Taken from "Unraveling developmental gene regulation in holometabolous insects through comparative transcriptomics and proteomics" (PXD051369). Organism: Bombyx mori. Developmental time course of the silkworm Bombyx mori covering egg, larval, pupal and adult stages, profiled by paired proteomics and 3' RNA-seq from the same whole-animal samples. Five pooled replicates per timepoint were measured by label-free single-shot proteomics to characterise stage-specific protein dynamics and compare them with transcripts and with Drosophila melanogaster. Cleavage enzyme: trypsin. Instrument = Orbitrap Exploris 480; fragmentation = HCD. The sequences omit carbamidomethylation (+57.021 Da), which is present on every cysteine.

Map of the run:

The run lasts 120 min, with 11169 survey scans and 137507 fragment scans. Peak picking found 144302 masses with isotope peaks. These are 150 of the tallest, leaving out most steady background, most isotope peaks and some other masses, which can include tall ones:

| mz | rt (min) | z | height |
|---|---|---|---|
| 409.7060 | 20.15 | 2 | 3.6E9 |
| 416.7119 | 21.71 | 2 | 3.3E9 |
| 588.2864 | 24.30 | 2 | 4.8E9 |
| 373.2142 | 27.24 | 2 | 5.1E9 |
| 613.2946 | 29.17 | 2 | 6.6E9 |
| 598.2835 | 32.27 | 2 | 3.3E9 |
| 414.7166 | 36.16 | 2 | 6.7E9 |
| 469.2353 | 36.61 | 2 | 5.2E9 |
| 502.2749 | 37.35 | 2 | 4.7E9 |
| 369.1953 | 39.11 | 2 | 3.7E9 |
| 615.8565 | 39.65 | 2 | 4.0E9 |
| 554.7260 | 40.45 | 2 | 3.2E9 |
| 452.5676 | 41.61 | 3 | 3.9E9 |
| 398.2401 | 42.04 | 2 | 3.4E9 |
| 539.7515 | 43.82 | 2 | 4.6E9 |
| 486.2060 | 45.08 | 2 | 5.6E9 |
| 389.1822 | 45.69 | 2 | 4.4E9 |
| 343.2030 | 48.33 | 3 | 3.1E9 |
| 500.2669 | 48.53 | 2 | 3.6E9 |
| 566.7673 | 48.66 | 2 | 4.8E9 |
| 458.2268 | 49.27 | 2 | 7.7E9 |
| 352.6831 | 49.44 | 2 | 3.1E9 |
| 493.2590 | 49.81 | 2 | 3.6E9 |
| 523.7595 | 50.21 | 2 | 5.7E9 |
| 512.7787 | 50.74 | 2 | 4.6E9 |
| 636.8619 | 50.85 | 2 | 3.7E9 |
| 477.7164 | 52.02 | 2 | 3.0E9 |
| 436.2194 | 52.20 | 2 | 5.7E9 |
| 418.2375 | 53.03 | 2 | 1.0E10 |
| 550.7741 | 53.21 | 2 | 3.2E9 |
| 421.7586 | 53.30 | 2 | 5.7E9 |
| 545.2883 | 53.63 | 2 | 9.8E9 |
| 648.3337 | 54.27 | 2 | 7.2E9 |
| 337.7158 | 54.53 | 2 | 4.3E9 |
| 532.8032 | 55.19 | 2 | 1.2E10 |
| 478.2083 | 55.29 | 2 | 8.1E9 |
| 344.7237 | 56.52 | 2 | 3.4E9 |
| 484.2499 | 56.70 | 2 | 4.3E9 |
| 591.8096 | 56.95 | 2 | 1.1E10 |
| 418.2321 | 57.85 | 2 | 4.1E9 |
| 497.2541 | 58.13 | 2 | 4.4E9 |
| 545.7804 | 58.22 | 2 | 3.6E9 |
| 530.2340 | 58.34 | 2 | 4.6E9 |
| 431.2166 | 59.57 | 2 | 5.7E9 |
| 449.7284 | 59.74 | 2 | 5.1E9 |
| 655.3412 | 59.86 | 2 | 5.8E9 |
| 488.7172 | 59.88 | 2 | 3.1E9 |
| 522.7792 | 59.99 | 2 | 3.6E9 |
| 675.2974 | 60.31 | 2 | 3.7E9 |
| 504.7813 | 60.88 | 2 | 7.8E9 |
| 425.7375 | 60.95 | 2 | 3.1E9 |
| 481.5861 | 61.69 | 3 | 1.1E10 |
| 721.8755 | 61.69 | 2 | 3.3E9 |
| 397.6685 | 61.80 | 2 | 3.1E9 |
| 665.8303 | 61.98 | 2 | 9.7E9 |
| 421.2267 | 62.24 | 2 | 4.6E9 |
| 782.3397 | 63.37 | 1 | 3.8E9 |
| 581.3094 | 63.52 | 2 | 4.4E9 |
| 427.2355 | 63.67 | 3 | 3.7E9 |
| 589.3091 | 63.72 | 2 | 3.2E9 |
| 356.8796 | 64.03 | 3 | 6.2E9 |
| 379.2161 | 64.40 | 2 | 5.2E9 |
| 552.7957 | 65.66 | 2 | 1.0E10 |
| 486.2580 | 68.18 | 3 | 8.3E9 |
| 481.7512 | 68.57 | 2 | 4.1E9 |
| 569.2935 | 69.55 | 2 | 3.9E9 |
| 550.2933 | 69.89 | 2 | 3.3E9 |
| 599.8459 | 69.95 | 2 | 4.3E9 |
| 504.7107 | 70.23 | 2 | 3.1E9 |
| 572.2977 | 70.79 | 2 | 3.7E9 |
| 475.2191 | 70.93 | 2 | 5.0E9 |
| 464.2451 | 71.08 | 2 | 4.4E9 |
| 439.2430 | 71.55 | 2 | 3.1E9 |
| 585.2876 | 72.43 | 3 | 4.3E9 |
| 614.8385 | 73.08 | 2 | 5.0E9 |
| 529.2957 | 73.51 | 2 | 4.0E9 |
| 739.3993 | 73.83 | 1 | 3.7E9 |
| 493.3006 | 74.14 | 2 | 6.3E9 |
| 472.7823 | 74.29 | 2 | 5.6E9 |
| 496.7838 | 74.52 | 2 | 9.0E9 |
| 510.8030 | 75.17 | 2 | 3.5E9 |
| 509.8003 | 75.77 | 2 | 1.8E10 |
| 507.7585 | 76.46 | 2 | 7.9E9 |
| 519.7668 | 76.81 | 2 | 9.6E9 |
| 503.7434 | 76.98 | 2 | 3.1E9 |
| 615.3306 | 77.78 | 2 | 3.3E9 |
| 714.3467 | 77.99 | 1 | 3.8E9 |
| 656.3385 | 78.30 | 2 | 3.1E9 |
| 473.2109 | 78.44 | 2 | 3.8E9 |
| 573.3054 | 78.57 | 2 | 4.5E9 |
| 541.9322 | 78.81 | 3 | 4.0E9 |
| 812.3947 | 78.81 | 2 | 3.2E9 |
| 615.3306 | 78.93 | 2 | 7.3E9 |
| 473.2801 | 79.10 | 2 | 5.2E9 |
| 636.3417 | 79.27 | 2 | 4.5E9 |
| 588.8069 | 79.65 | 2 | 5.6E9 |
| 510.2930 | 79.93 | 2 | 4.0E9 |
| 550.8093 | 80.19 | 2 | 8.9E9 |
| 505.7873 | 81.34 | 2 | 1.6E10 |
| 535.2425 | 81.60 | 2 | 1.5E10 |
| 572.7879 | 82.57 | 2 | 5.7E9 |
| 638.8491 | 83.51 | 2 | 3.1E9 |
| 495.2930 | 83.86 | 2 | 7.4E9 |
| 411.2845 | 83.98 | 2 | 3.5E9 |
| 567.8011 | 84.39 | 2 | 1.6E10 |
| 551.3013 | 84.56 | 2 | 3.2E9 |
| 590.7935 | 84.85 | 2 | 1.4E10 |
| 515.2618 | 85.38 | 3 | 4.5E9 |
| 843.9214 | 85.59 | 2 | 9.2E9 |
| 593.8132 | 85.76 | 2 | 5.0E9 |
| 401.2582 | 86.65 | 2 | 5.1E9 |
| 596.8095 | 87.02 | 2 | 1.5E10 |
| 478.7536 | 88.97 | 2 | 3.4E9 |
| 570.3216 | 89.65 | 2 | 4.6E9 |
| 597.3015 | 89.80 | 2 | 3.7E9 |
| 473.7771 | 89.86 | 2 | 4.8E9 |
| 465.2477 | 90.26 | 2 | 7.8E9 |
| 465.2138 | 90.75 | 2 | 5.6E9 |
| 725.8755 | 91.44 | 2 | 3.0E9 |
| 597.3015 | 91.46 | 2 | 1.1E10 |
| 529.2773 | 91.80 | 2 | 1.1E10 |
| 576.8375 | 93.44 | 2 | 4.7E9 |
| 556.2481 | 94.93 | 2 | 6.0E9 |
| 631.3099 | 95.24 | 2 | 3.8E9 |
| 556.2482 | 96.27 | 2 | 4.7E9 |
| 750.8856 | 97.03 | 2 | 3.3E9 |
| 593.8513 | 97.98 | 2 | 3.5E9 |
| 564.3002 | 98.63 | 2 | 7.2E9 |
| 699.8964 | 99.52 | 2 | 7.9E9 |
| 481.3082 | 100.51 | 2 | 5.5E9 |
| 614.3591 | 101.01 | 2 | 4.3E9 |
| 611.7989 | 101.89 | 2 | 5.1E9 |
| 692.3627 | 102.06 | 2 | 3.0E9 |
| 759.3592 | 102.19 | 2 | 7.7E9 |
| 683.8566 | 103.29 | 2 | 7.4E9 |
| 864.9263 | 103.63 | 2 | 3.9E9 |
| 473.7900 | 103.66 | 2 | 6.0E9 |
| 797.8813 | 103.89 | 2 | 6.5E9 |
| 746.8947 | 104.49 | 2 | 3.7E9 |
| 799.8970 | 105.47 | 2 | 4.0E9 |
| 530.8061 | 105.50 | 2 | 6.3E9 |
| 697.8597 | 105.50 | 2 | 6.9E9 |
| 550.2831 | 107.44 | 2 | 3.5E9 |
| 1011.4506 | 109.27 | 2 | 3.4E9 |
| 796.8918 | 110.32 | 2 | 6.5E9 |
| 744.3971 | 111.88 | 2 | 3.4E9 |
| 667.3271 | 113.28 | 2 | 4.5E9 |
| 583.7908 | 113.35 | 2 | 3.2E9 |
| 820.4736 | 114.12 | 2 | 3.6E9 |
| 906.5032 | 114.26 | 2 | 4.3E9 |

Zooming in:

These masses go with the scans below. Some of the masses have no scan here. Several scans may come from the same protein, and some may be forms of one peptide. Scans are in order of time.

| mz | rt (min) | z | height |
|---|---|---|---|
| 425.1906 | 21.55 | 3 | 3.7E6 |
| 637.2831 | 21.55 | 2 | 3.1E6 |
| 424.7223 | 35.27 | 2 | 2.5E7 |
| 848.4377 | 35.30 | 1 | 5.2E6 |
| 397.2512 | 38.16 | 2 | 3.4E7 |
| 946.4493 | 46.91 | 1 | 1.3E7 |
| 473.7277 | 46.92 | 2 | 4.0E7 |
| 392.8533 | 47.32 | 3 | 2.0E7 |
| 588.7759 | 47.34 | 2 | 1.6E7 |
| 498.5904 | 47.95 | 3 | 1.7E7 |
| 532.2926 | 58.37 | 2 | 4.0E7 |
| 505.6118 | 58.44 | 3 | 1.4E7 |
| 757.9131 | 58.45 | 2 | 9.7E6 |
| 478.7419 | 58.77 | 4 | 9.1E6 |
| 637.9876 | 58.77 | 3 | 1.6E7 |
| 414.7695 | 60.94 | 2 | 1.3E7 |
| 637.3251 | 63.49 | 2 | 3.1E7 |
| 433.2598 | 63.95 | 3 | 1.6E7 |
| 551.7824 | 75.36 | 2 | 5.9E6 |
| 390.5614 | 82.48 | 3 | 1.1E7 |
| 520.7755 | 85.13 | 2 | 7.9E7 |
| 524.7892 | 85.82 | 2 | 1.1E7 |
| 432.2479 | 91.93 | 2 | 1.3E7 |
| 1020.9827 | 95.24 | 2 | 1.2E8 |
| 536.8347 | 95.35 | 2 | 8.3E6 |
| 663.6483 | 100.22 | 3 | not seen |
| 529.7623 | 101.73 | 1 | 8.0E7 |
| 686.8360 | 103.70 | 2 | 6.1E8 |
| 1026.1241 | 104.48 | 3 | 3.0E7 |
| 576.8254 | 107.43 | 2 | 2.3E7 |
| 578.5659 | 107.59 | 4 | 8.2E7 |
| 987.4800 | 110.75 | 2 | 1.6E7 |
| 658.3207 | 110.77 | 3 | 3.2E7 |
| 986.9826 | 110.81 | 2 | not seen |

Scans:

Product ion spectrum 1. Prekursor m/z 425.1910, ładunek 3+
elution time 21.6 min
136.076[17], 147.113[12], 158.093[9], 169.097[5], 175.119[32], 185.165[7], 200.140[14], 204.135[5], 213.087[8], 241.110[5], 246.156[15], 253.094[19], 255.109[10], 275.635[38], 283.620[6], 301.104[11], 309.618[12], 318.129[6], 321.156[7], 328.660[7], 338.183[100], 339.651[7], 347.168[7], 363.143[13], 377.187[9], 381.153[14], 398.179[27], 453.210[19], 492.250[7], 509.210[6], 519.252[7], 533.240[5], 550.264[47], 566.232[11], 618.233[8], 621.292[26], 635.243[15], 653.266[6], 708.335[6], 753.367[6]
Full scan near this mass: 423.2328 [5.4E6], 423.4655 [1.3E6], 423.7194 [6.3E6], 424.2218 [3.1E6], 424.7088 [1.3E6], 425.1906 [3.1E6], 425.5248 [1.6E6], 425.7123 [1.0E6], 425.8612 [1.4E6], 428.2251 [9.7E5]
Ions assigned:
ion	m/z
immonium Y	136.08
y1-NH3	158.09
internal-AP	169.10
y1	175.12
internal-PD	213.09
b2	253.09
b4++	255.11
y4++	275.64
b5++	283.62
b6-H2O++	318.13
y2-NH3	321.16
y2	338.18
b3-H2O	363.14
b3	381.15
y3	453.21
b4	509.21
y4-NH3	533.24
y4	550.26
b5	566.23
b6	653.27
y6	708.34
Sequences that fit:
1) HDQQGSAPDYR [secure]
Protein: Aromatic-L-amino-acid decarboxylase (692675, A0A8R2GD55)

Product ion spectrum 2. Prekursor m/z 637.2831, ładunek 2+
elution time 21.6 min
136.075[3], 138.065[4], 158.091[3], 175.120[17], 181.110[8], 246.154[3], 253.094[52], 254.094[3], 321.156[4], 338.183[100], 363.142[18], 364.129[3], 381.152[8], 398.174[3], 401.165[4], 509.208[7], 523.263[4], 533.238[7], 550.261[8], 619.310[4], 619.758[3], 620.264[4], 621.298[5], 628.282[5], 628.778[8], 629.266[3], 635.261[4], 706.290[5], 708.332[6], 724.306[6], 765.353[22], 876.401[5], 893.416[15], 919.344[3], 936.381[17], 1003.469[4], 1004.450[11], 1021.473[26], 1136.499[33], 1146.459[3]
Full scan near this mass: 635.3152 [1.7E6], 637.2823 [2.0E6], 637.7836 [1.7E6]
Same neutral mass as scan 1, at another charge and at about the same time. Shared peaks include that scan's b2, b3, b4, y1, y2, y4 and y6.
Ions assigned:
ion	m/z
immonium Y	136.08
y1-NH3	158.09
y1	175.12
b2	253.09
y2-NH3	321.16
y2	338.18
b3-H2O	363.14
b3-NH3	364.13
b3	381.15
b4	509.21
y4-NH3	533.24
y4	550.26
y5	621.30
precursor-H2O++	628.28
precursor-H2O++ iso1	628.78
b7-H2O	706.29
y6	708.33
b7	724.31
y7	765.35
y8	893.42
b9	936.38
y9-H2O	1003.47
y9-NH3	1004.45
y9	1021.47
y10	1136.50
Sequences that fit:
1) HDQQGSAPDYR [secure]
Protein: Aromatic-L-amino-acid decarboxylase (692675, A0A8R2GD55)

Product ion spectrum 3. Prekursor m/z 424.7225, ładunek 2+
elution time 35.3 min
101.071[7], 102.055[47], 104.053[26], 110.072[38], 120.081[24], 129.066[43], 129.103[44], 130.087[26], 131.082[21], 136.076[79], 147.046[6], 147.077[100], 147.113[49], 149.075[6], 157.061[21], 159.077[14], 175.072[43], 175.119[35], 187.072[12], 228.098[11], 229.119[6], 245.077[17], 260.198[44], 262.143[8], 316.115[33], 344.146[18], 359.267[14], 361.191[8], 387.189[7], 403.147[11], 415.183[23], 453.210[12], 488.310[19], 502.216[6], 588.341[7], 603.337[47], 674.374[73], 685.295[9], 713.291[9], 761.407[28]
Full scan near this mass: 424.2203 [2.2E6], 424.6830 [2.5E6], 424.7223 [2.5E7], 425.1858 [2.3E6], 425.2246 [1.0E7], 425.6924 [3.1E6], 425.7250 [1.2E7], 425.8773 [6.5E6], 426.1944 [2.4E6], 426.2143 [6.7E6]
Ions assigned:
ion	m/z
immonium E	102.06
y1-H2O	129.10
y1-NH3	130.09
internal-SA-CO	131.08
a2	147.08
y1	147.11
b2-H2O	157.06
internal-SA	159.08
b2	175.07
internal-AD	187.07
b3-H2O	228.10
internal-EV	229.12
internal-DE	245.08
y2	260.20
internal-ADE	316.12
internal-DEV	344.15
y3	359.27
internal-SADE	403.15
internal-ADEV	415.18
y4	488.31
y5	603.34
y6	674.37
y7	761.41
Sequences that fit:
1) SSADEVLK [secure]
Protein: Aromatic-L-amino-acid decarboxylase (692675, A0A8R2GD55)

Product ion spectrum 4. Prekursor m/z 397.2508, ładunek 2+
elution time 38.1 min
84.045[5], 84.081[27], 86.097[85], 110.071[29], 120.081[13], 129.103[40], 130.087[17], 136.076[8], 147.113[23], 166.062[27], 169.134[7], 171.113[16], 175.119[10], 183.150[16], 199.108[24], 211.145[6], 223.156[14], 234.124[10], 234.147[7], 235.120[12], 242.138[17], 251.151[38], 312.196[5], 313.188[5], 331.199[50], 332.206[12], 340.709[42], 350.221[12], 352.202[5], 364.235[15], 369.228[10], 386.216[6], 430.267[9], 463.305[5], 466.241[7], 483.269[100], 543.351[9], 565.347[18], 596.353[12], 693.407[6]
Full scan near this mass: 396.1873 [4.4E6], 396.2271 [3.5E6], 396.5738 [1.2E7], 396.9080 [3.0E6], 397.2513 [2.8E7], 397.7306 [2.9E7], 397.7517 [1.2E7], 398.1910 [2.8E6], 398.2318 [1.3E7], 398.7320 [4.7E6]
Ions assigned:
ion	m/z
immonium K-NH3	84.08
immonium L/I	86.10
immonium H	110.07
y1-H2O	129.10
y1-NH3	130.09
y1	147.11
a2	223.16
y2	234.15
b2	251.15
y3-H2O	313.19
y3	331.20
y6++	340.71
internal-HLV	350.22
b3	364.24
y4	430.27
b4	463.31
y5	543.35
Sequences that fit:
1) IHLVPSK [secure]
Protein: Aromatic-L-amino-acid decarboxylase (692675, A0A8R2GD55)
Likely also present: TPIPGGPR/2 at m/z 397.73, with y1 175.12, b2 199.11, y4 386.22, y5 483.27, y6 596.35, y7 693.41

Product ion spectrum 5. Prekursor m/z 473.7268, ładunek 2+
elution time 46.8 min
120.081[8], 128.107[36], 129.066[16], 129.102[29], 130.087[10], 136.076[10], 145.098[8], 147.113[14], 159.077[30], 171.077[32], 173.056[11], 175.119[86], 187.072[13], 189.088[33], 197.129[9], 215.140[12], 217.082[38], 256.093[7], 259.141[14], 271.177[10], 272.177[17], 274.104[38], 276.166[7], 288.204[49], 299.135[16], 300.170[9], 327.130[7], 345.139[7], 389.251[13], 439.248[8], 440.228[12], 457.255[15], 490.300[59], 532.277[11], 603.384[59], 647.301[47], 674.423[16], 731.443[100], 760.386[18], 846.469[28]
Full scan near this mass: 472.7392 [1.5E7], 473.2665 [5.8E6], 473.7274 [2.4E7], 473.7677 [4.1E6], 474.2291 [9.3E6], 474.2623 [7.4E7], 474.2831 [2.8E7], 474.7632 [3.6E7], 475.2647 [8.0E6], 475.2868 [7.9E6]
Ions assigned:
ion	m/z
a2	159.08
y1	175.12
b2	187.07
y2-NH3	271.18
y2	288.20
y4	532.28
y5	647.30
y6	760.39
Sequences that fit:
1) DAIDEDIR [probable]
Protein: Aromatic-L-amino-acid decarboxylase (692675, A0A8R2GD55)
Likely also present: TDGALTITR/2 at m/z 474.26, with b2 217.08, b3 274.10, y2 276.17, b4 345.14, y3 389.25, y4 490.30, y5 603.38, y6 674.42, y7 731.44, y8 846.47

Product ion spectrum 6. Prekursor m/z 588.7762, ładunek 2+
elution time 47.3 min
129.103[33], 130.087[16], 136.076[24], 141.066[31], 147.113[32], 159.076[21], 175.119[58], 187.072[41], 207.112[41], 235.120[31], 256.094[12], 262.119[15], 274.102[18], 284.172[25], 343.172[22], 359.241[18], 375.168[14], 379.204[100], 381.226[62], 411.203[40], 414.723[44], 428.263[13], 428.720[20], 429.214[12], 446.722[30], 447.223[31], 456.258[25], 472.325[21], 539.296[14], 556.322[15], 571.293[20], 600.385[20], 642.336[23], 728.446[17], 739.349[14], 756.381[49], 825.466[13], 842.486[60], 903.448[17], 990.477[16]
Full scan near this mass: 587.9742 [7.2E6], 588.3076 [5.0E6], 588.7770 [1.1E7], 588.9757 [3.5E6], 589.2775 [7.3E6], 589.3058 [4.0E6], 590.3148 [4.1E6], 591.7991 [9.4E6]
Ions assigned:
ion	m/z
y1-H2O	129.10
y1-NH3	130.09
y1	147.11
a2	159.08
b2	187.07
b3-H2O	256.09
b3	274.10
y2	284.17
y3	381.23
y5	642.34
y6-NH3	739.35
y6	756.38
y7	903.45
y8	990.48
Sequences that fit:
1) ADSFNFNPHK [secure]
Protein: Aromatic-L-amino-acid decarboxylase (692675, A0A8R2GD55)

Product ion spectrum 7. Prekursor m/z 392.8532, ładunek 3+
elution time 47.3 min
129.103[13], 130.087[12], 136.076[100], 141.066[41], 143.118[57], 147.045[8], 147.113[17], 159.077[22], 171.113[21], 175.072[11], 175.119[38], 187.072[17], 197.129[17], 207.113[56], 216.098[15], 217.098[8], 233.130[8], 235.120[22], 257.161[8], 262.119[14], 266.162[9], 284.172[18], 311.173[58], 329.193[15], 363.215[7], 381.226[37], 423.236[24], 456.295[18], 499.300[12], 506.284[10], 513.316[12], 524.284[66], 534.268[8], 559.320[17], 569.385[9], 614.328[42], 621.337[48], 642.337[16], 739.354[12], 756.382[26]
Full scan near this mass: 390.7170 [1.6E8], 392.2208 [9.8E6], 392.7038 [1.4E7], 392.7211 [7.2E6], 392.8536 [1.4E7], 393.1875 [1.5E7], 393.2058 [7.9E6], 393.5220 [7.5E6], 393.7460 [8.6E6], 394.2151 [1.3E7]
Same neutral mass as scan 6, in a different charge state and at about the same time. Recurring here: scan 6's b2, y1, y2, y3, y5 and y6.
Ions assigned:
ion	m/z
y1-H2O	129.10
y1-NH3	130.09
y1	147.11
a2	159.08
b2	187.07
y2-H2O	266.16
y2	284.17
y3-H2O	363.22
y3	381.23
y5	642.34
y6-NH3	739.35
y6	756.38
Sequences that fit:
1) ADSFNFNPHK [secure]
Protein: Aromatic-L-amino-acid decarboxylase (692675, A0A8R2GD55)

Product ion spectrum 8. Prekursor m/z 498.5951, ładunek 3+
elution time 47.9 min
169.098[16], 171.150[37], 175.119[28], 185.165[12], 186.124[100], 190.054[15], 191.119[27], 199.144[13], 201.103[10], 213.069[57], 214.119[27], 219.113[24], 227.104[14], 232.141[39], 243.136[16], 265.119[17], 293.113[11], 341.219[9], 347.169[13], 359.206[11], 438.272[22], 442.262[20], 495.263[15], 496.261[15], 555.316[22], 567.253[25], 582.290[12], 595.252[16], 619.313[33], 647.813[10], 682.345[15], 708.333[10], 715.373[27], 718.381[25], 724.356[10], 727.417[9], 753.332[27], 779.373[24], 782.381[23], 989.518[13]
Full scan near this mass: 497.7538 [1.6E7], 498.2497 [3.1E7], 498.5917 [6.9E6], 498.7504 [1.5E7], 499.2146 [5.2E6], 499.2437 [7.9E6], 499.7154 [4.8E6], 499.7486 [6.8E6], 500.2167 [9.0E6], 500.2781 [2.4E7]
Ions assigned:
ion	m/z
a2	171.15
y1	175.12
b2	199.14
y3	359.21
y4	496.26
y10++	582.29
y11++	647.81
y5	682.35
Sequences that fit:
1) VVMSGVTHWHSPR selected as M+1 [favoured]
Protein: Aromatic-L-amino-acid decarboxylase (692675, A0A8R2GD55), if the peptide is right

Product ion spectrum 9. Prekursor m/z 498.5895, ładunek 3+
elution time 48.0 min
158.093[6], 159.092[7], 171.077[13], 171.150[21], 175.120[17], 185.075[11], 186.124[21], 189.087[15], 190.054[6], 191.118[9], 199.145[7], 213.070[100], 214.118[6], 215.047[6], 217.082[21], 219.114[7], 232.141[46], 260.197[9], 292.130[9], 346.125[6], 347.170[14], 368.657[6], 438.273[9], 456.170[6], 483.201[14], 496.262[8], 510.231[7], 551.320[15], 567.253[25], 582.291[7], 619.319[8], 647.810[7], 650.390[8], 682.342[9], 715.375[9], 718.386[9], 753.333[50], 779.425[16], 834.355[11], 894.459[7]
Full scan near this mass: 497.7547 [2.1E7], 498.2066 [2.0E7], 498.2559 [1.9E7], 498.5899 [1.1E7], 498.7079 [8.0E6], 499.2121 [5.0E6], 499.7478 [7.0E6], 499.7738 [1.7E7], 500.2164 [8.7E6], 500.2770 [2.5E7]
Ions assigned:
ion	m/z
y1-NH3	158.09
immonium W	159.09
a2	171.15
y1	175.12
b2	199.15
y4	496.26
y10++	582.29
y11++	647.81
y5	682.34
Sequences that fit:
1) VVMSGVTHWHSPR selected as M+1 [favoured]
Protein: Aromatic-L-amino-acid decarboxylase (692675, A0A8R2GD55), if the peptide is right

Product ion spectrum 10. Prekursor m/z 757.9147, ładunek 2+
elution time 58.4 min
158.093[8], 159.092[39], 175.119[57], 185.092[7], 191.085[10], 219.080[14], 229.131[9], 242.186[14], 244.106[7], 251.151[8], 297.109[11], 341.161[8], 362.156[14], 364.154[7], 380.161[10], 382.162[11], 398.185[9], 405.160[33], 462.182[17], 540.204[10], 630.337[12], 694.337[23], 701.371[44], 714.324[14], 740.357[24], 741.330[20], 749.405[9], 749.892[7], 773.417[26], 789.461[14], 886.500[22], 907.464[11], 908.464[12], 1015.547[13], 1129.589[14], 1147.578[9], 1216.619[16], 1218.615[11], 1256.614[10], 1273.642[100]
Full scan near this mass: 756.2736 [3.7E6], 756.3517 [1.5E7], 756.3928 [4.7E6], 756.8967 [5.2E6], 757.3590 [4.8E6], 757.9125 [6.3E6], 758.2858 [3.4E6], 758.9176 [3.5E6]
Ions assigned:
ion	m/z
y1-NH3	158.09
y1	175.12
b2	242.19
y12++	701.37
precursor-NH3++	749.41
y6	773.42
y7	886.50
y8	1015.55
y9	1129.59
y10	1216.62
y11-NH3	1256.61
y11	1273.64
Sequences that fit:
1) LKGSNEINEELLR [secure]
Protein: Aromatic-L-amino-acid decarboxylase (692675, A0A8R2GD55)

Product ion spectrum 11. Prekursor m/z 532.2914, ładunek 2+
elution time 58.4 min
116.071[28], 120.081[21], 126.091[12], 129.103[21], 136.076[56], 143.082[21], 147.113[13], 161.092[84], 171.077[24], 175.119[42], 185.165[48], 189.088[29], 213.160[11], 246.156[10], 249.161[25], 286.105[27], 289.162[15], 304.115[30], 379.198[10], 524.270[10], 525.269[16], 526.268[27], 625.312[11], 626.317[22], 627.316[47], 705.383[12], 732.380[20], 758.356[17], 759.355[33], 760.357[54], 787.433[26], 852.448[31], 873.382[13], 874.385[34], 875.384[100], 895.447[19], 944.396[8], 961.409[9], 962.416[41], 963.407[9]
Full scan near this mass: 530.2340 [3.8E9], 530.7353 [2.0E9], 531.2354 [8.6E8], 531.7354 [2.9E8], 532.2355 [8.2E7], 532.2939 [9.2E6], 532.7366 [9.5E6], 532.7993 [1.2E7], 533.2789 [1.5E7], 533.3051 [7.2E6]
Ions assigned:
ion	m/z
y1-H2O	129.10
immonium Y	136.08
y1	147.11
a2	249.16
y7	787.43
Sequences that fit:
1) LYGVENLQK [outside chance]
Protein: Aromatic-L-amino-acid decarboxylase (692675, A0A8R2GD55), if the peptide is right

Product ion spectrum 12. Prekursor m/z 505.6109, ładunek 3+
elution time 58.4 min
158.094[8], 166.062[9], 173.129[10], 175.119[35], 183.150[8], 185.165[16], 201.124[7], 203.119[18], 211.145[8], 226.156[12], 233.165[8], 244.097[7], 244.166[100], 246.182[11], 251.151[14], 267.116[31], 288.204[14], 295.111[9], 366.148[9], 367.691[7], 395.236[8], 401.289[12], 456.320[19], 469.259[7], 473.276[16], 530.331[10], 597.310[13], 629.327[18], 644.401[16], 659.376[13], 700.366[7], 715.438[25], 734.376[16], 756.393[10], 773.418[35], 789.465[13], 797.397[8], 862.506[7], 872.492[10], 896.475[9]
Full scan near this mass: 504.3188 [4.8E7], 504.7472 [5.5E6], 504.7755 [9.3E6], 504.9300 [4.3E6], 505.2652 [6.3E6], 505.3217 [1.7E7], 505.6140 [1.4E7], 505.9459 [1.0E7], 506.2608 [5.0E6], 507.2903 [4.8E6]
Ions assigned:
ion	m/z
y1-NH3	158.09
y1	175.12
y2	288.20
y3	401.29
y4	530.33
b6	629.33
y5	659.38
y6-NH3	756.39
y6	773.42
Sequences that fit:
1) LKGSNEINEELLR [secure]
Protein: Aromatic-L-amino-acid decarboxylase (692675, A0A8R2GD55)

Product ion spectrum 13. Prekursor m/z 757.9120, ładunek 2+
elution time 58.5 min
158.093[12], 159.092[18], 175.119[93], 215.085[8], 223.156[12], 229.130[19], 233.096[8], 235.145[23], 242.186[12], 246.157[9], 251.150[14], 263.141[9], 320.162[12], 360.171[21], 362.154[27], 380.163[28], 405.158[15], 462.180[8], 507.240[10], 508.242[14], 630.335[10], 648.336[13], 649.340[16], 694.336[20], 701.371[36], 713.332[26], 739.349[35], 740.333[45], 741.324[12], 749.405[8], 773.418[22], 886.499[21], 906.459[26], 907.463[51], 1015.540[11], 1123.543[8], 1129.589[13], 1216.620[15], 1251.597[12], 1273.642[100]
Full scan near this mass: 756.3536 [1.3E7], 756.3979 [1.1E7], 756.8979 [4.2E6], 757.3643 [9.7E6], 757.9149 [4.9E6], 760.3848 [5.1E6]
The same precursor as scan 10 and at about the same time. The peaks in common include scan 10's y1, y6, y7, y8, y9, y10, y11 and y12++.
Ions assigned:
ion	m/z
y1-NH3	158.09
y1	175.12
b2	242.19
y12++	701.37
precursor-NH3++	749.41
y6	773.42
y7	886.50
y8	1015.54
y9	1129.59
y10	1216.62
y11	1273.64
Sequences that fit:
1) LKGSNEINEELLR [secure]
Protein: Aromatic-L-amino-acid decarboxylase (692675, A0A8R2GD55)

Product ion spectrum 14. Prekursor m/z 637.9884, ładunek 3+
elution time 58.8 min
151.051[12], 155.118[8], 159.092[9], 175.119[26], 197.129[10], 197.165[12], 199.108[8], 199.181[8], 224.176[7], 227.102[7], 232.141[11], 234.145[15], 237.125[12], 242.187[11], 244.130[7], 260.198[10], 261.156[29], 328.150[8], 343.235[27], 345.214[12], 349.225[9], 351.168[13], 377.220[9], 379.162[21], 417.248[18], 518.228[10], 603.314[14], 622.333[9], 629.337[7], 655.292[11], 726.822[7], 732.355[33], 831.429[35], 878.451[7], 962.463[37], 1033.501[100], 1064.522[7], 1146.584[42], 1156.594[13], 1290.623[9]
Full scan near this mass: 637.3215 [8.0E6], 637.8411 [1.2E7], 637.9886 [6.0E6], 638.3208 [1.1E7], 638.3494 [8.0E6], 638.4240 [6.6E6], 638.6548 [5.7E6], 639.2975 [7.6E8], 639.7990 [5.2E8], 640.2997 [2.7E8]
Ions assigned:
ion	m/z
immonium W	159.09
y2	234.15
b5	622.33
b12++	726.82
y8	878.45
y9	1064.52
y11	1290.62
Sequences that fit:
1) VKEQHPEWSDTDILSK [probable]
Protein: Aromatic-L-amino-acid decarboxylase (692675, A0A8R2GD55)

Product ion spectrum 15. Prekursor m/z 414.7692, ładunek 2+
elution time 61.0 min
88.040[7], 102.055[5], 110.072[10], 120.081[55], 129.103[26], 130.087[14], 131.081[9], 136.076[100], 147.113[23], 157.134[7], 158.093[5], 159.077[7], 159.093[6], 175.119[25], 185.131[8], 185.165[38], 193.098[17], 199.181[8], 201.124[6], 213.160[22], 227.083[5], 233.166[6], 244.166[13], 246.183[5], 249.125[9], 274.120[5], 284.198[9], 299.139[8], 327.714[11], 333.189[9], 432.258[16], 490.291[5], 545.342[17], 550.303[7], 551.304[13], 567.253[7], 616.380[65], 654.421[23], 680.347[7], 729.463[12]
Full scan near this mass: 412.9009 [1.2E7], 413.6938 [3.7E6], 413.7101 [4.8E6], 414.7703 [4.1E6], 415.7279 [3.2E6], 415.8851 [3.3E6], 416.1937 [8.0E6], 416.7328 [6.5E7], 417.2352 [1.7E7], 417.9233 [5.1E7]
Ions assigned:
ion	m/z
y1-NH3	158.09
y1	175.12
a2	185.17
b2	213.16
b3	284.20
y3	333.19
y4	432.26
y5	545.34
y6	616.38
b7	654.42
y7	729.46
Sequences that fit:
1) VLALVGTR [probable]
Protein: MAGUK p55 subfamily member 6 (A0A8R2R8K5)

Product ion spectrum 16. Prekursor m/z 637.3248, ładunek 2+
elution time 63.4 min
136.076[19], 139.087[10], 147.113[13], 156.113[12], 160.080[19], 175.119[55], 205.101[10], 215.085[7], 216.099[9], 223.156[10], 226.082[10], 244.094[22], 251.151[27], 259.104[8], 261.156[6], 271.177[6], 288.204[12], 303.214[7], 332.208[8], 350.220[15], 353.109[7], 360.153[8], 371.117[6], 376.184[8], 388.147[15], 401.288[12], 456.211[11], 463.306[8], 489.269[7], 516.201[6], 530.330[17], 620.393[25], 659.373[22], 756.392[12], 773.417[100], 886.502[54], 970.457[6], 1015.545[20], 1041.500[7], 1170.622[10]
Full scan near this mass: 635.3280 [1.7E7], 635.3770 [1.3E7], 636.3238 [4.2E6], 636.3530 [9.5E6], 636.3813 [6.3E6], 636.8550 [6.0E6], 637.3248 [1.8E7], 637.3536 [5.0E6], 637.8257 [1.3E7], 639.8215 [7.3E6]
Relative to scan 13, this peptide measures about 241.17 Da lighter. The peaks in common include that scan's y1, y6, y7 and y8.
Ions assigned:
ion	m/z
y1	175.12
internal-NE-CO	216.10
internal-NE-H2O	226.08
internal-NE	244.09
b3	259.10
y2-NH3	271.18
y2	288.20
a4	360.15
b4-NH3	371.12
b4	388.15
y3	401.29
y4	530.33
y5	659.37
y6-NH3	756.39
y6	773.42
y7	886.50
y8	1015.55
Sequences that fit:
1) GSNEINEELLR [secure]
Protein: Aromatic-L-amino-acid decarboxylase (692675, A0A8R2GD55)

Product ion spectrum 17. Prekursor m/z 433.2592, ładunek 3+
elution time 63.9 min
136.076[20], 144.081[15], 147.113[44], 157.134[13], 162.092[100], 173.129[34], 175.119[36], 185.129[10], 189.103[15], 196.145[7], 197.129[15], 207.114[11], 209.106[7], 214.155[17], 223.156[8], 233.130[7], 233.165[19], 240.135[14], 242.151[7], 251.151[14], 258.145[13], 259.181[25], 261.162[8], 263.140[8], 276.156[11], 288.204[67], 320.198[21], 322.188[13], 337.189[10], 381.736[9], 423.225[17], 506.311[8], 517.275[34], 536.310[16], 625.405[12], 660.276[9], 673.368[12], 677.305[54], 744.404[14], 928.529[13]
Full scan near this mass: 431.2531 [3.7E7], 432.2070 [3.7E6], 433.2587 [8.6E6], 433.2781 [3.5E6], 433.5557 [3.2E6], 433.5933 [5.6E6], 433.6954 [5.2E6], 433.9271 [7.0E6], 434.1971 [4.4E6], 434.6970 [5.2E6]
Ions assigned:
ion	m/z
y1	147.11
b2-NH3	240.14
y2-H2O	258.15
y2	276.16
internal-LAH	322.19
y5++	337.19
b7++	381.74
y3	423.23
y4	536.31
b6	625.41
y5	673.37
y6	744.40
y8	928.53
Sequences that fit:
1) KQIALAHLFEK [secure]
Protein: Aromatic-L-amino-acid decarboxylase (692675, A0A8R2GD55)

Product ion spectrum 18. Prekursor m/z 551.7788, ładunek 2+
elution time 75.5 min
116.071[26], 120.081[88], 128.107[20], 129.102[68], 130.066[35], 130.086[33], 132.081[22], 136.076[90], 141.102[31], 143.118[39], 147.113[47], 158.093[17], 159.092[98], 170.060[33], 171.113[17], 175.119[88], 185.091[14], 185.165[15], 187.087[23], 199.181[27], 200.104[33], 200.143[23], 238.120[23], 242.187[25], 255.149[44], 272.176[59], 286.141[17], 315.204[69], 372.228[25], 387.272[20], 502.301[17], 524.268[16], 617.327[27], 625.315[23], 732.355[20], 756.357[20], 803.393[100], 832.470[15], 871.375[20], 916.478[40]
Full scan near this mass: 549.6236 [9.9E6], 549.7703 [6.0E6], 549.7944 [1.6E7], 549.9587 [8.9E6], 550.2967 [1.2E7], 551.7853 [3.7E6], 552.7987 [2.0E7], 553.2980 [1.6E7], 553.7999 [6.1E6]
Ions assigned:
ion	m/z
y1-NH3	158.09
immonium W	159.09
y1	175.12
a2	272.18
y3	387.27
y4	502.30
y5	617.33
y6	732.36
y7	803.39
y8	916.48
Sequences that fit:
1) WLADDDIVR [secure]
Protein: Exocyst complex component Sec8 (A0A8R2R1V4)

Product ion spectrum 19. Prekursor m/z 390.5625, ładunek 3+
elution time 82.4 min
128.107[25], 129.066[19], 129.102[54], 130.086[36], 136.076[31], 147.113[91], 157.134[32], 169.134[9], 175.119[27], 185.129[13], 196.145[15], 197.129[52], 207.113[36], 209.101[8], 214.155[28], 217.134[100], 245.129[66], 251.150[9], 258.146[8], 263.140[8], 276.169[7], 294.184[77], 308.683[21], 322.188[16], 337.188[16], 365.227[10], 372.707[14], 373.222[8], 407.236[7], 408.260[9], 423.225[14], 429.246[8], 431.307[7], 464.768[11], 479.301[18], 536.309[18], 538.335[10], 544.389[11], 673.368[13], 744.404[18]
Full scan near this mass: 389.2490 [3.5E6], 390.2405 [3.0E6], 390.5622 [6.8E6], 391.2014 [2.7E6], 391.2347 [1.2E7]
Relative to scan 17, the neutral mass is about 128.09 Da lighter. The peaks in common include scan 17's y1, y3, y4, y5, y5++ and y6.
Ions assigned:
ion	m/z
y1-H2O	129.10
y1-NH3	130.09
y1	147.11
a2	214.16
y2-H2O	258.15
b6-H2O++	308.68
internal-LAH	322.19
y5++	337.19
b7-H2O++	365.23
y6++	372.71
b4-H2O	408.26
y3	423.23
y7++	429.25
y8++	464.77
b5-H2O	479.30
y4	536.31
y5	673.37
y6	744.40
Sequences that fit:
1) QIALAHLFEK [secure]
Protein: Aromatic-L-amino-acid decarboxylase (692675, A0A8R2GD55)

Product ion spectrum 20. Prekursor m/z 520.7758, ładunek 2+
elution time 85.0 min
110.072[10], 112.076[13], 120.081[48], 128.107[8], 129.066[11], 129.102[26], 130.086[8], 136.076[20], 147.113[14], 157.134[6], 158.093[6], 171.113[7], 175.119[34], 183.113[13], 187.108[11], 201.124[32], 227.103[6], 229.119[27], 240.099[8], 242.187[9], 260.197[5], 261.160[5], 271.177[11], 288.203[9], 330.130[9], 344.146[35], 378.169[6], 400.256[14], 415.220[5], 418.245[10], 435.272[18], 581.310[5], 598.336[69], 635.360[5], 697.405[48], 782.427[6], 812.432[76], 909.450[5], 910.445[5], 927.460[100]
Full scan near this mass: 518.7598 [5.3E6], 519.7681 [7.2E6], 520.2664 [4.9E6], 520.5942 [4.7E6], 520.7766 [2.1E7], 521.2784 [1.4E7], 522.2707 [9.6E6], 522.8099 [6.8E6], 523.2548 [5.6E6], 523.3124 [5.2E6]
Ions assigned:
ion	m/z
immonium F	120.08
immonium Y	136.08
y1-NH3	158.09
y1	175.12
a2	201.12
b2	229.12
internal-FL	261.16
y2-NH3	271.18
y2	288.20
internal-DDV	330.13
b3	344.15
internal-DVY	378.17
y3-NH3	418.25
y3	435.27
y4-NH3	581.31
y4	598.34
y5	697.41
y6	812.43
y7-H2O	909.45
y7-H2O iso1	910.45
y7	927.46
Sequences that fit:
1) IDDVYFLR [secure]
Protein: Aromatic-L-amino-acid decarboxylase (692675, A0A8R2GD55)

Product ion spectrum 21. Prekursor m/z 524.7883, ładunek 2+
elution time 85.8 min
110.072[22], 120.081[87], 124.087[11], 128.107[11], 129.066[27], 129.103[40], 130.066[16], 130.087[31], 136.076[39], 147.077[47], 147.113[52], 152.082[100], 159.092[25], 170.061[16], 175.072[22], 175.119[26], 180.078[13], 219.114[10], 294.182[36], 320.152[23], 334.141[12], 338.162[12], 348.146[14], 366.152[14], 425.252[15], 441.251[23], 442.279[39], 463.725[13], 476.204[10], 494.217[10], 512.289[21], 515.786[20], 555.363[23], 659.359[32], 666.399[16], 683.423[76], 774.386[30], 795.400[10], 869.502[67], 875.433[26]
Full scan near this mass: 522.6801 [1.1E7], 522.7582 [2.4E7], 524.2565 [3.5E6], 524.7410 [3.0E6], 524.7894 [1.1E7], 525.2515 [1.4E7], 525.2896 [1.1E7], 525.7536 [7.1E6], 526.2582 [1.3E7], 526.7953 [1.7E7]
Ions assigned:
ion	m/z
immonium H	110.07
a1	152.08
immonium W	159.09
y1	175.12
b1	180.08
a2	338.16
b2-H2O	348.15
y4-NH3	425.25
y4	442.28
b3-H2O	476.20
b3	494.22
precursor-H2O++	515.79
y5	555.36
y6-NH3	666.40
y6	683.42
y7	869.50
Sequences that fit:
1) (ac)-HWQIPLGR [probable]
Protein: Aromatic-L-amino-acid decarboxylase (692675, A0A8R2GD55)

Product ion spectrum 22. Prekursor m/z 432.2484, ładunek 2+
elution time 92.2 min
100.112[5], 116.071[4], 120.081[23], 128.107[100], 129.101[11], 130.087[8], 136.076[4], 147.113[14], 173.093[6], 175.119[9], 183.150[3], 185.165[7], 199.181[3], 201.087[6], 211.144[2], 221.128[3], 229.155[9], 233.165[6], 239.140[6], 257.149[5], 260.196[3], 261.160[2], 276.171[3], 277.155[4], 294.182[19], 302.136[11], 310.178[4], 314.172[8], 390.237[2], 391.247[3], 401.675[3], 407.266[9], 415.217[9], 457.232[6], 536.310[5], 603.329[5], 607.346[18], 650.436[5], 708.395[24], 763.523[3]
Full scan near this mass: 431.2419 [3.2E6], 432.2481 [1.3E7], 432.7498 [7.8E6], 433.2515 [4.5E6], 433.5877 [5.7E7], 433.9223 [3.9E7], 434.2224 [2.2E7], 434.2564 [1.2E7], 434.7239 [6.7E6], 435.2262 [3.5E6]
Ions assigned:
ion	m/z
immonium F	120.08
y1-H2O	129.10
y1-NH3	130.09
y1	147.11
y2-H2O	276.17
y2-NH3	277.16
y2	294.18
b3-H2O	310.18
y3-NH3	390.24
y3	407.27
b4	457.23
y4	536.31
Sequences that fit:
1) IDVEIFK [secure]
Protein: Uncharacterized protein (A0A8R2M2F4)

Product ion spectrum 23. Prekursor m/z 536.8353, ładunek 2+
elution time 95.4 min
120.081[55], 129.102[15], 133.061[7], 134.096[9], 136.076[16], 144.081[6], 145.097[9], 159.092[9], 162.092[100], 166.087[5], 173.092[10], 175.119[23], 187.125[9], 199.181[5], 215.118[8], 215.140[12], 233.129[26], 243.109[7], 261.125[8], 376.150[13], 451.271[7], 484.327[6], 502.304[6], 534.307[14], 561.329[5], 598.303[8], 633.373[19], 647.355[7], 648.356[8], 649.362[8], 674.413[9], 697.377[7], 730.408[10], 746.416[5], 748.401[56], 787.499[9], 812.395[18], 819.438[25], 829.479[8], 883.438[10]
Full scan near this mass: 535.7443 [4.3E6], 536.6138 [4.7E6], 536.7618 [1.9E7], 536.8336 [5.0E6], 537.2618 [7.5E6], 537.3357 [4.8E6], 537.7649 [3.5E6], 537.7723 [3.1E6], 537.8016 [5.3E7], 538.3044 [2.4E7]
Ions assigned:
ion	m/z
y1-H2O	129.10
a2	145.10
b2	173.09
y5	561.33
y6	674.41
y7	787.50
Sequences that fit:
1) TAILLAELTK [probable]
Protein: Exocyst complex component Sec8 (A0A8R2R1V4)

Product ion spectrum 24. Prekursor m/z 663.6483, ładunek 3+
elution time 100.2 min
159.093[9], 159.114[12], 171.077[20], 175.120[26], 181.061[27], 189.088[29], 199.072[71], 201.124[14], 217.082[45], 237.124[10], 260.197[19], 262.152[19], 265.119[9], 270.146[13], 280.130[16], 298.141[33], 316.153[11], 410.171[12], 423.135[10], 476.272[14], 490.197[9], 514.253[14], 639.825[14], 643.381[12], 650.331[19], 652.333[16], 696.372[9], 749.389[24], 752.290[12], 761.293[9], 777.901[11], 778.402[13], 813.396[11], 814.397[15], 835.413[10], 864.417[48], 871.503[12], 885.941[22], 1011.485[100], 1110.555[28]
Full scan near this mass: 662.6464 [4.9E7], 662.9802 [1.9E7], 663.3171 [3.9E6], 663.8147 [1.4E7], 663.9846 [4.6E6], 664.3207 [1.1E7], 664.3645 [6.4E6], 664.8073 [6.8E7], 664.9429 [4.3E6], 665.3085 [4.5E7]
Ions assigned:
ion	m/z
y1	175.12
y10++	639.83
y11++	696.37
y12++	777.90
y12++ iso1	778.40
y13++	835.41
y14++	885.94
Sequences that fit:
1) AM(ox)TDYIAEYLENIRDR [probable]
Protein: Aromatic-L-amino-acid decarboxylase (692675, A0A8R2GD55)

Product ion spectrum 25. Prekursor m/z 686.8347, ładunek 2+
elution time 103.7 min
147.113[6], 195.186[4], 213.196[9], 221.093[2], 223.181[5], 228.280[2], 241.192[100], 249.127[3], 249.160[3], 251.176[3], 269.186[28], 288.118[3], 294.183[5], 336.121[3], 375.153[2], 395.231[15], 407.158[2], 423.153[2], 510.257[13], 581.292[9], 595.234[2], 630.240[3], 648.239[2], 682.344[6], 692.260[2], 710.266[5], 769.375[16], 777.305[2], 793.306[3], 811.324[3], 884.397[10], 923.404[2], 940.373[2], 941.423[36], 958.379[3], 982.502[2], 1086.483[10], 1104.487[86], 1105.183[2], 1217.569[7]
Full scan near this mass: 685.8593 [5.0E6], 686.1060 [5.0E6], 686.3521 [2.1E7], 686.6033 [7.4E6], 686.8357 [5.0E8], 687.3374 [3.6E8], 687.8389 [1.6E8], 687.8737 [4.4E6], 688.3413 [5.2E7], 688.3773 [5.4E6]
Ions assigned: none
Sequences that fit: unidentified

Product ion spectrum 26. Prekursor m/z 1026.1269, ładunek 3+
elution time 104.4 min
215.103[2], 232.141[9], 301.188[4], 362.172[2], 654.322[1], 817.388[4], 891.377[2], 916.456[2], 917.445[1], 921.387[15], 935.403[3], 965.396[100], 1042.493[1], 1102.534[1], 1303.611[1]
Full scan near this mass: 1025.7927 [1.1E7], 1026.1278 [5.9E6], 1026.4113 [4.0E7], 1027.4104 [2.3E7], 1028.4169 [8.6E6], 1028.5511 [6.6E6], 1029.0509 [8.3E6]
Ions assigned: none
Sequences that fit: no reliable match

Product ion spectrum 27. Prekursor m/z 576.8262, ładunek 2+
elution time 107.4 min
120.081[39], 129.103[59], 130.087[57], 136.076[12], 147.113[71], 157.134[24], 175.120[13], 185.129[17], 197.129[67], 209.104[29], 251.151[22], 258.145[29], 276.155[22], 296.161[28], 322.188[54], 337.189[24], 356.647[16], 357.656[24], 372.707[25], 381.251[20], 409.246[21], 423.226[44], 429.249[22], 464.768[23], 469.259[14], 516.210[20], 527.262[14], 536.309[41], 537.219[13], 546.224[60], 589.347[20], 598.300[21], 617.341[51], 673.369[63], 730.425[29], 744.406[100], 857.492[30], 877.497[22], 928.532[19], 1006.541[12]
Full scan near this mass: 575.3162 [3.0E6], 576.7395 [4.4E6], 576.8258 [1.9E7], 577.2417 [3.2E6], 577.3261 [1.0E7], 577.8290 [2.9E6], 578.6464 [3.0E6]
Compared with scan 19, this peptide measures about 17.03 Da lighter. The peaks in common include scan 19's y3, y4, y5, y5++, y6, y6++, y7++ and y8++.
Ions assigned:
ion	m/z
immonium F	120.08
y1-H2O	129.10
y1-NH3	130.09
y1	147.11
internal-IA-CO	157.13
internal-IA	185.13
a2	197.13
internal-AH	209.10
internal-HL	251.15
y2-H2O	258.15
y2	276.16
b3	296.16
internal-LAH	322.19
y5++	337.19
y6++	372.71
a4	381.25
b4	409.25
y3	423.23
y7++	429.25
y8++	464.77
internal-AHLF	469.26
internal-HLFE	527.26
y4	536.31
a6	589.35
b6	617.34
y5	673.37
b7	730.43
y6	744.41
y7	857.49
b8	877.50
y8	928.53
b9	1006.54
Sequences that fit:
1) (pyro)-QIALAHLFEK [secure]
Protein: Aromatic-L-amino-acid decarboxylase (692675, A0A8R2GD55)

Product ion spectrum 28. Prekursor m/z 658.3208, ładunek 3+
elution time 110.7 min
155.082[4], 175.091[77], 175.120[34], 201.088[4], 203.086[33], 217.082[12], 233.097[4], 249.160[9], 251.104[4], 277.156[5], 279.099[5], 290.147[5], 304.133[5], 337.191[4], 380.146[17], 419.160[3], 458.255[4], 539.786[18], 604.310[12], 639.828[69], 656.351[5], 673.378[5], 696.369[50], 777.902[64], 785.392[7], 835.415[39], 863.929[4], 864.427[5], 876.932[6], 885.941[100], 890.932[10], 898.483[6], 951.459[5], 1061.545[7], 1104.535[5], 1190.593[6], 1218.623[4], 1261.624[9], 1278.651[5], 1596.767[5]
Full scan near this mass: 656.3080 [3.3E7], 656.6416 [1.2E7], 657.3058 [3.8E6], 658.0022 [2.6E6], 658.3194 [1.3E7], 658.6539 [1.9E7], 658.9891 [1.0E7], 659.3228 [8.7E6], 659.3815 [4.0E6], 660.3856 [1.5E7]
Compared with scan 24, this peptide measures about 15.98 Da lighter. The peaks in common include that scan's y1, y10++, y11++, y12++, y13++ and y14++.
Ions assigned:
ion	m/z
a2	175.09
y1	175.12
internal-AE	201.09
b2	203.09
internal-TD	217.08
internal-MT	233.10
internal-YI-CO	249.16
internal-DY-CO	251.10
internal-YI	277.16
internal-DY	279.10
y2	290.15
b3	304.13
y5++	337.19
internal-TDY	380.15
b4	419.16
y7++	458.26
y8++	539.79
y9++	604.31
y10++	639.83
y5-NH3	656.35
y5	673.38
y11++	696.37
y12++	777.90
y6-NH3	785.39
y13++	835.42
y14-H2O++	876.93
y14++	885.94
y7-NH3	898.48
y15++	951.46
y8-NH3	1061.55
y9-NH3	1190.59
y10-NH3	1261.62
y10	1278.65
Sequences that fit:
1) AMTDYIAEYLENIRDR [secure]
Protein: Aromatic-L-amino-acid decarboxylase (692675, A0A8R2GD55)

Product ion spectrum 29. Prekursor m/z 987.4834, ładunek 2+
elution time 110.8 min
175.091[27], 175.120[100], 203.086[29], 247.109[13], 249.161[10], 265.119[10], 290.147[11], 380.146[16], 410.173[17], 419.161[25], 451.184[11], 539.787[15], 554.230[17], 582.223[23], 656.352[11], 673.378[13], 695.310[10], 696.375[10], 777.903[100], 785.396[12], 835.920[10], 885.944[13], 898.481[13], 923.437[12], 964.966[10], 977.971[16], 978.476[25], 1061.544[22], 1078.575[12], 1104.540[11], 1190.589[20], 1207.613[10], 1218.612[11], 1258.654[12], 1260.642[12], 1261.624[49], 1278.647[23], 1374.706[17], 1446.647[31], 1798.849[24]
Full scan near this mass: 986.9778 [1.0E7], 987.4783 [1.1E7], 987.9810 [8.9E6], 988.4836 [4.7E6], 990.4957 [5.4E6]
Ions assigned:
ion	m/z
a2	175.09
y1	175.12
b2	203.09
y2	290.15
internal-TDY	380.15
b4	419.16
y8++	539.79
a5	554.23
b5	582.22
y5-NH3	656.35
y5	673.38
b6	695.31
y11++	696.38
y12++	777.90
y6-NH3	785.40
y14++	885.94
y7-NH3	898.48
precursor-H2O++	977.97
precursor-NH3++	978.48
y8-NH3	1061.54
y8	1078.58
y9-NH3	1190.59
y9	1207.61
y10-H2O	1260.64
y10-NH3	1261.62
y10	1278.65
y11-NH3	1374.71
b15	1798.85
Sequences that fit:
1) AMTDYIAEYLENIRDR selected as M+1 [secure]
Protein: Aromatic-L-amino-acid decarboxylase (692675, A0A8R2GD55)

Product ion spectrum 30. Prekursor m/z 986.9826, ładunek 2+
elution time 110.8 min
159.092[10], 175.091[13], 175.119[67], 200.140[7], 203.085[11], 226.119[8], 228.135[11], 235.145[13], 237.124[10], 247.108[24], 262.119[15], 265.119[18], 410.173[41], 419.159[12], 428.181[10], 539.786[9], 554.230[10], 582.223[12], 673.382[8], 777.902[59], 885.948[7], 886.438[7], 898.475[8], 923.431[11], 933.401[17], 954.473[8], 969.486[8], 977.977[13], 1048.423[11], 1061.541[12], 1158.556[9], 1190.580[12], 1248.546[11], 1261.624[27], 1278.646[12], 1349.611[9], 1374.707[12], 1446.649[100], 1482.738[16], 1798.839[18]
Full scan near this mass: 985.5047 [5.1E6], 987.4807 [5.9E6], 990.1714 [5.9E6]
The same neutral mass as scan 28, in a different charge state and at about the same time. The peaks in common include scan 28's b2, b4, y1, y5, y8++, y10 and y12++.
Ions assigned:
ion	m/z
a2	175.09
y1	175.12
internal-NI-CO	200.14
b2	203.09
internal-NI	228.14
b4	419.16
y8++	539.79
a5	554.23
b5	582.22
y5	673.38
y12++	777.90
y7-NH3	898.48
precursor-H2O++	977.98
y8-NH3	1061.54
y9-NH3	1190.58
y10-NH3	1261.62
y10	1278.65
y11-NH3	1374.71
b15	1798.84
Sequences that fit:
1) AMTDYIAEYLENIRDR [probable]
Protein: Aromatic-L-amino-acid decarboxylase (692675, A0A8R2GD55)

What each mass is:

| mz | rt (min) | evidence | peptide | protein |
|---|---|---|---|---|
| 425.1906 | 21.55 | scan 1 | HDQQGSAPDYR | Aromatic-L-amino-acid decarboxylase (A0A8R2GD55) |
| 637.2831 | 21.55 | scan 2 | HDQQGSAPDYR | Aromatic-L-amino-acid decarboxylase (A0A8R2GD55) |
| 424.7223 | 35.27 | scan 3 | SSADEVLK | Aromatic-L-amino-acid decarboxylase (A0A8R2GD55) |
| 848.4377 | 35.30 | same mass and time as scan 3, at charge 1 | SSADEVLK | Aromatic-L-amino-acid decarboxylase (A0A8R2GD55) |
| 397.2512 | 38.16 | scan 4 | IHLVPSK | Aromatic-L-amino-acid decarboxylase (A0A8R2GD55) |
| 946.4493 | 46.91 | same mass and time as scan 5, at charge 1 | DAIDEDIR | Aromatic-L-amino-acid decarboxylase (A0A8R2GD55) |
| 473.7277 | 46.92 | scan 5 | DAIDEDIR | Aromatic-L-amino-acid decarboxylase (A0A8R2GD55) |
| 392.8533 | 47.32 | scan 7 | ADSFNFNPHK | Aromatic-L-amino-acid decarboxylase (A0A8R2GD55) |
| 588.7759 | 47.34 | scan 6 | ADSFNFNPHK | Aromatic-L-amino-acid decarboxylase (A0A8R2GD55) |
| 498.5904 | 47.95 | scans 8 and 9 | VVMSGVTHWHSPR selected as M+1 (uncertain) | Aromatic-L-amino-acid decarboxylase (A0A8R2GD55), if the peptide is right |
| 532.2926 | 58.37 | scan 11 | LYGVENLQK (only a guess) | Aromatic-L-amino-acid decarboxylase (A0A8R2GD55), if the peptide is right |
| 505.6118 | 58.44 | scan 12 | LKGSNEINEELLR | Aromatic-L-amino-acid decarboxylase (A0A8R2GD55) |
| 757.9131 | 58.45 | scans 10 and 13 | LKGSNEINEELLR | Aromatic-L-amino-acid decarboxylase (A0A8R2GD55) |
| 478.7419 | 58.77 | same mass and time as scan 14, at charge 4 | VKEQHPEWSDTDILSK | Aromatic-L-amino-acid decarboxylase (A0A8R2GD55) |
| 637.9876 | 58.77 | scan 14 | VKEQHPEWSDTDILSK | Aromatic-L-amino-acid decarboxylase (A0A8R2GD55) |
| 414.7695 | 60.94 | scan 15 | VLALVGTR | MAGUK p55 subfamily member 6 (A0A8R2R8K5) |
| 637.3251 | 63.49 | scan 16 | GSNEINEELLR | Aromatic-L-amino-acid decarboxylase (A0A8R2GD55) |
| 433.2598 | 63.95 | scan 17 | KQIALAHLFEK | Aromatic-L-amino-acid decarboxylase (A0A8R2GD55) |
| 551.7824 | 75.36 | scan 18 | WLADDDIVR | Exocyst complex component Sec8 (A0A8R2R1V4) |
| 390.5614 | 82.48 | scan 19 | QIALAHLFEK | Aromatic-L-amino-acid decarboxylase (A0A8R2GD55) |
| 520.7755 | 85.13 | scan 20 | IDDVYFLR | Aromatic-L-amino-acid decarboxylase (A0A8R2GD55) |
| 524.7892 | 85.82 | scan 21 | (ac)-HWQIPLGR | Aromatic-L-amino-acid decarboxylase (A0A8R2GD55) |
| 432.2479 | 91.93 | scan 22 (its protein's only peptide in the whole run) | IDVEIFK | Uncharacterized protein (A0A8R2M2F4) (rests on one peptide) |
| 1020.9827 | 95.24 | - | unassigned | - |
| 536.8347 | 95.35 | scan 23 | TAILLAELTK | Exocyst complex component Sec8 (A0A8R2R1V4) |
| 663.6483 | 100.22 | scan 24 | AM(ox)TDYIAEYLENIRDR | Aromatic-L-amino-acid decarboxylase (A0A8R2GD55) |
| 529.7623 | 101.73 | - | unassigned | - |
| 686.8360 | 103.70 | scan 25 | unassigned | - |
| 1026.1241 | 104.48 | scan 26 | unassigned | - |
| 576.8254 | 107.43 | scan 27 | (pyro)-QIALAHLFEK | Aromatic-L-amino-acid decarboxylase (A0A8R2GD55) |
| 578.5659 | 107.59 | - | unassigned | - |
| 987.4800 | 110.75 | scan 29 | AMTDYIAEYLENIRDR selected as M+1 | Aromatic-L-amino-acid decarboxylase (A0A8R2GD55) |
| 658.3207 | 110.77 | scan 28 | AMTDYIAEYLENIRDR | Aromatic-L-amino-acid decarboxylase (A0A8R2GD55) |
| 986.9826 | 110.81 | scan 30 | AMTDYIAEYLENIRDR | Aromatic-L-amino-acid decarboxylase (A0A8R2GD55) |

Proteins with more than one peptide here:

- Scans 1, 2, 3, 4, 5, 6, 7, 10, 12, 13, 14, 16, 17, 19, 20, 21, 24, 27, 28, 29 and 30: 13 peptides of Aromatic-L-amino-acid decarboxylase (692675, A0A8R2GD55). These scans cover residues 24-39, 179-194, 236-243, 306-315, 347-365, 390-400, 423-435, 443-457 and 479-486 of its 490 residues. Scans 8, 9 and 11 may belong here too.
- Scans 18 and 23: 2 peptides of Exocyst complex component Sec8 (A0A8R2R1V4). These scans cover residues 217-226 and 601-609 of its 897 residues.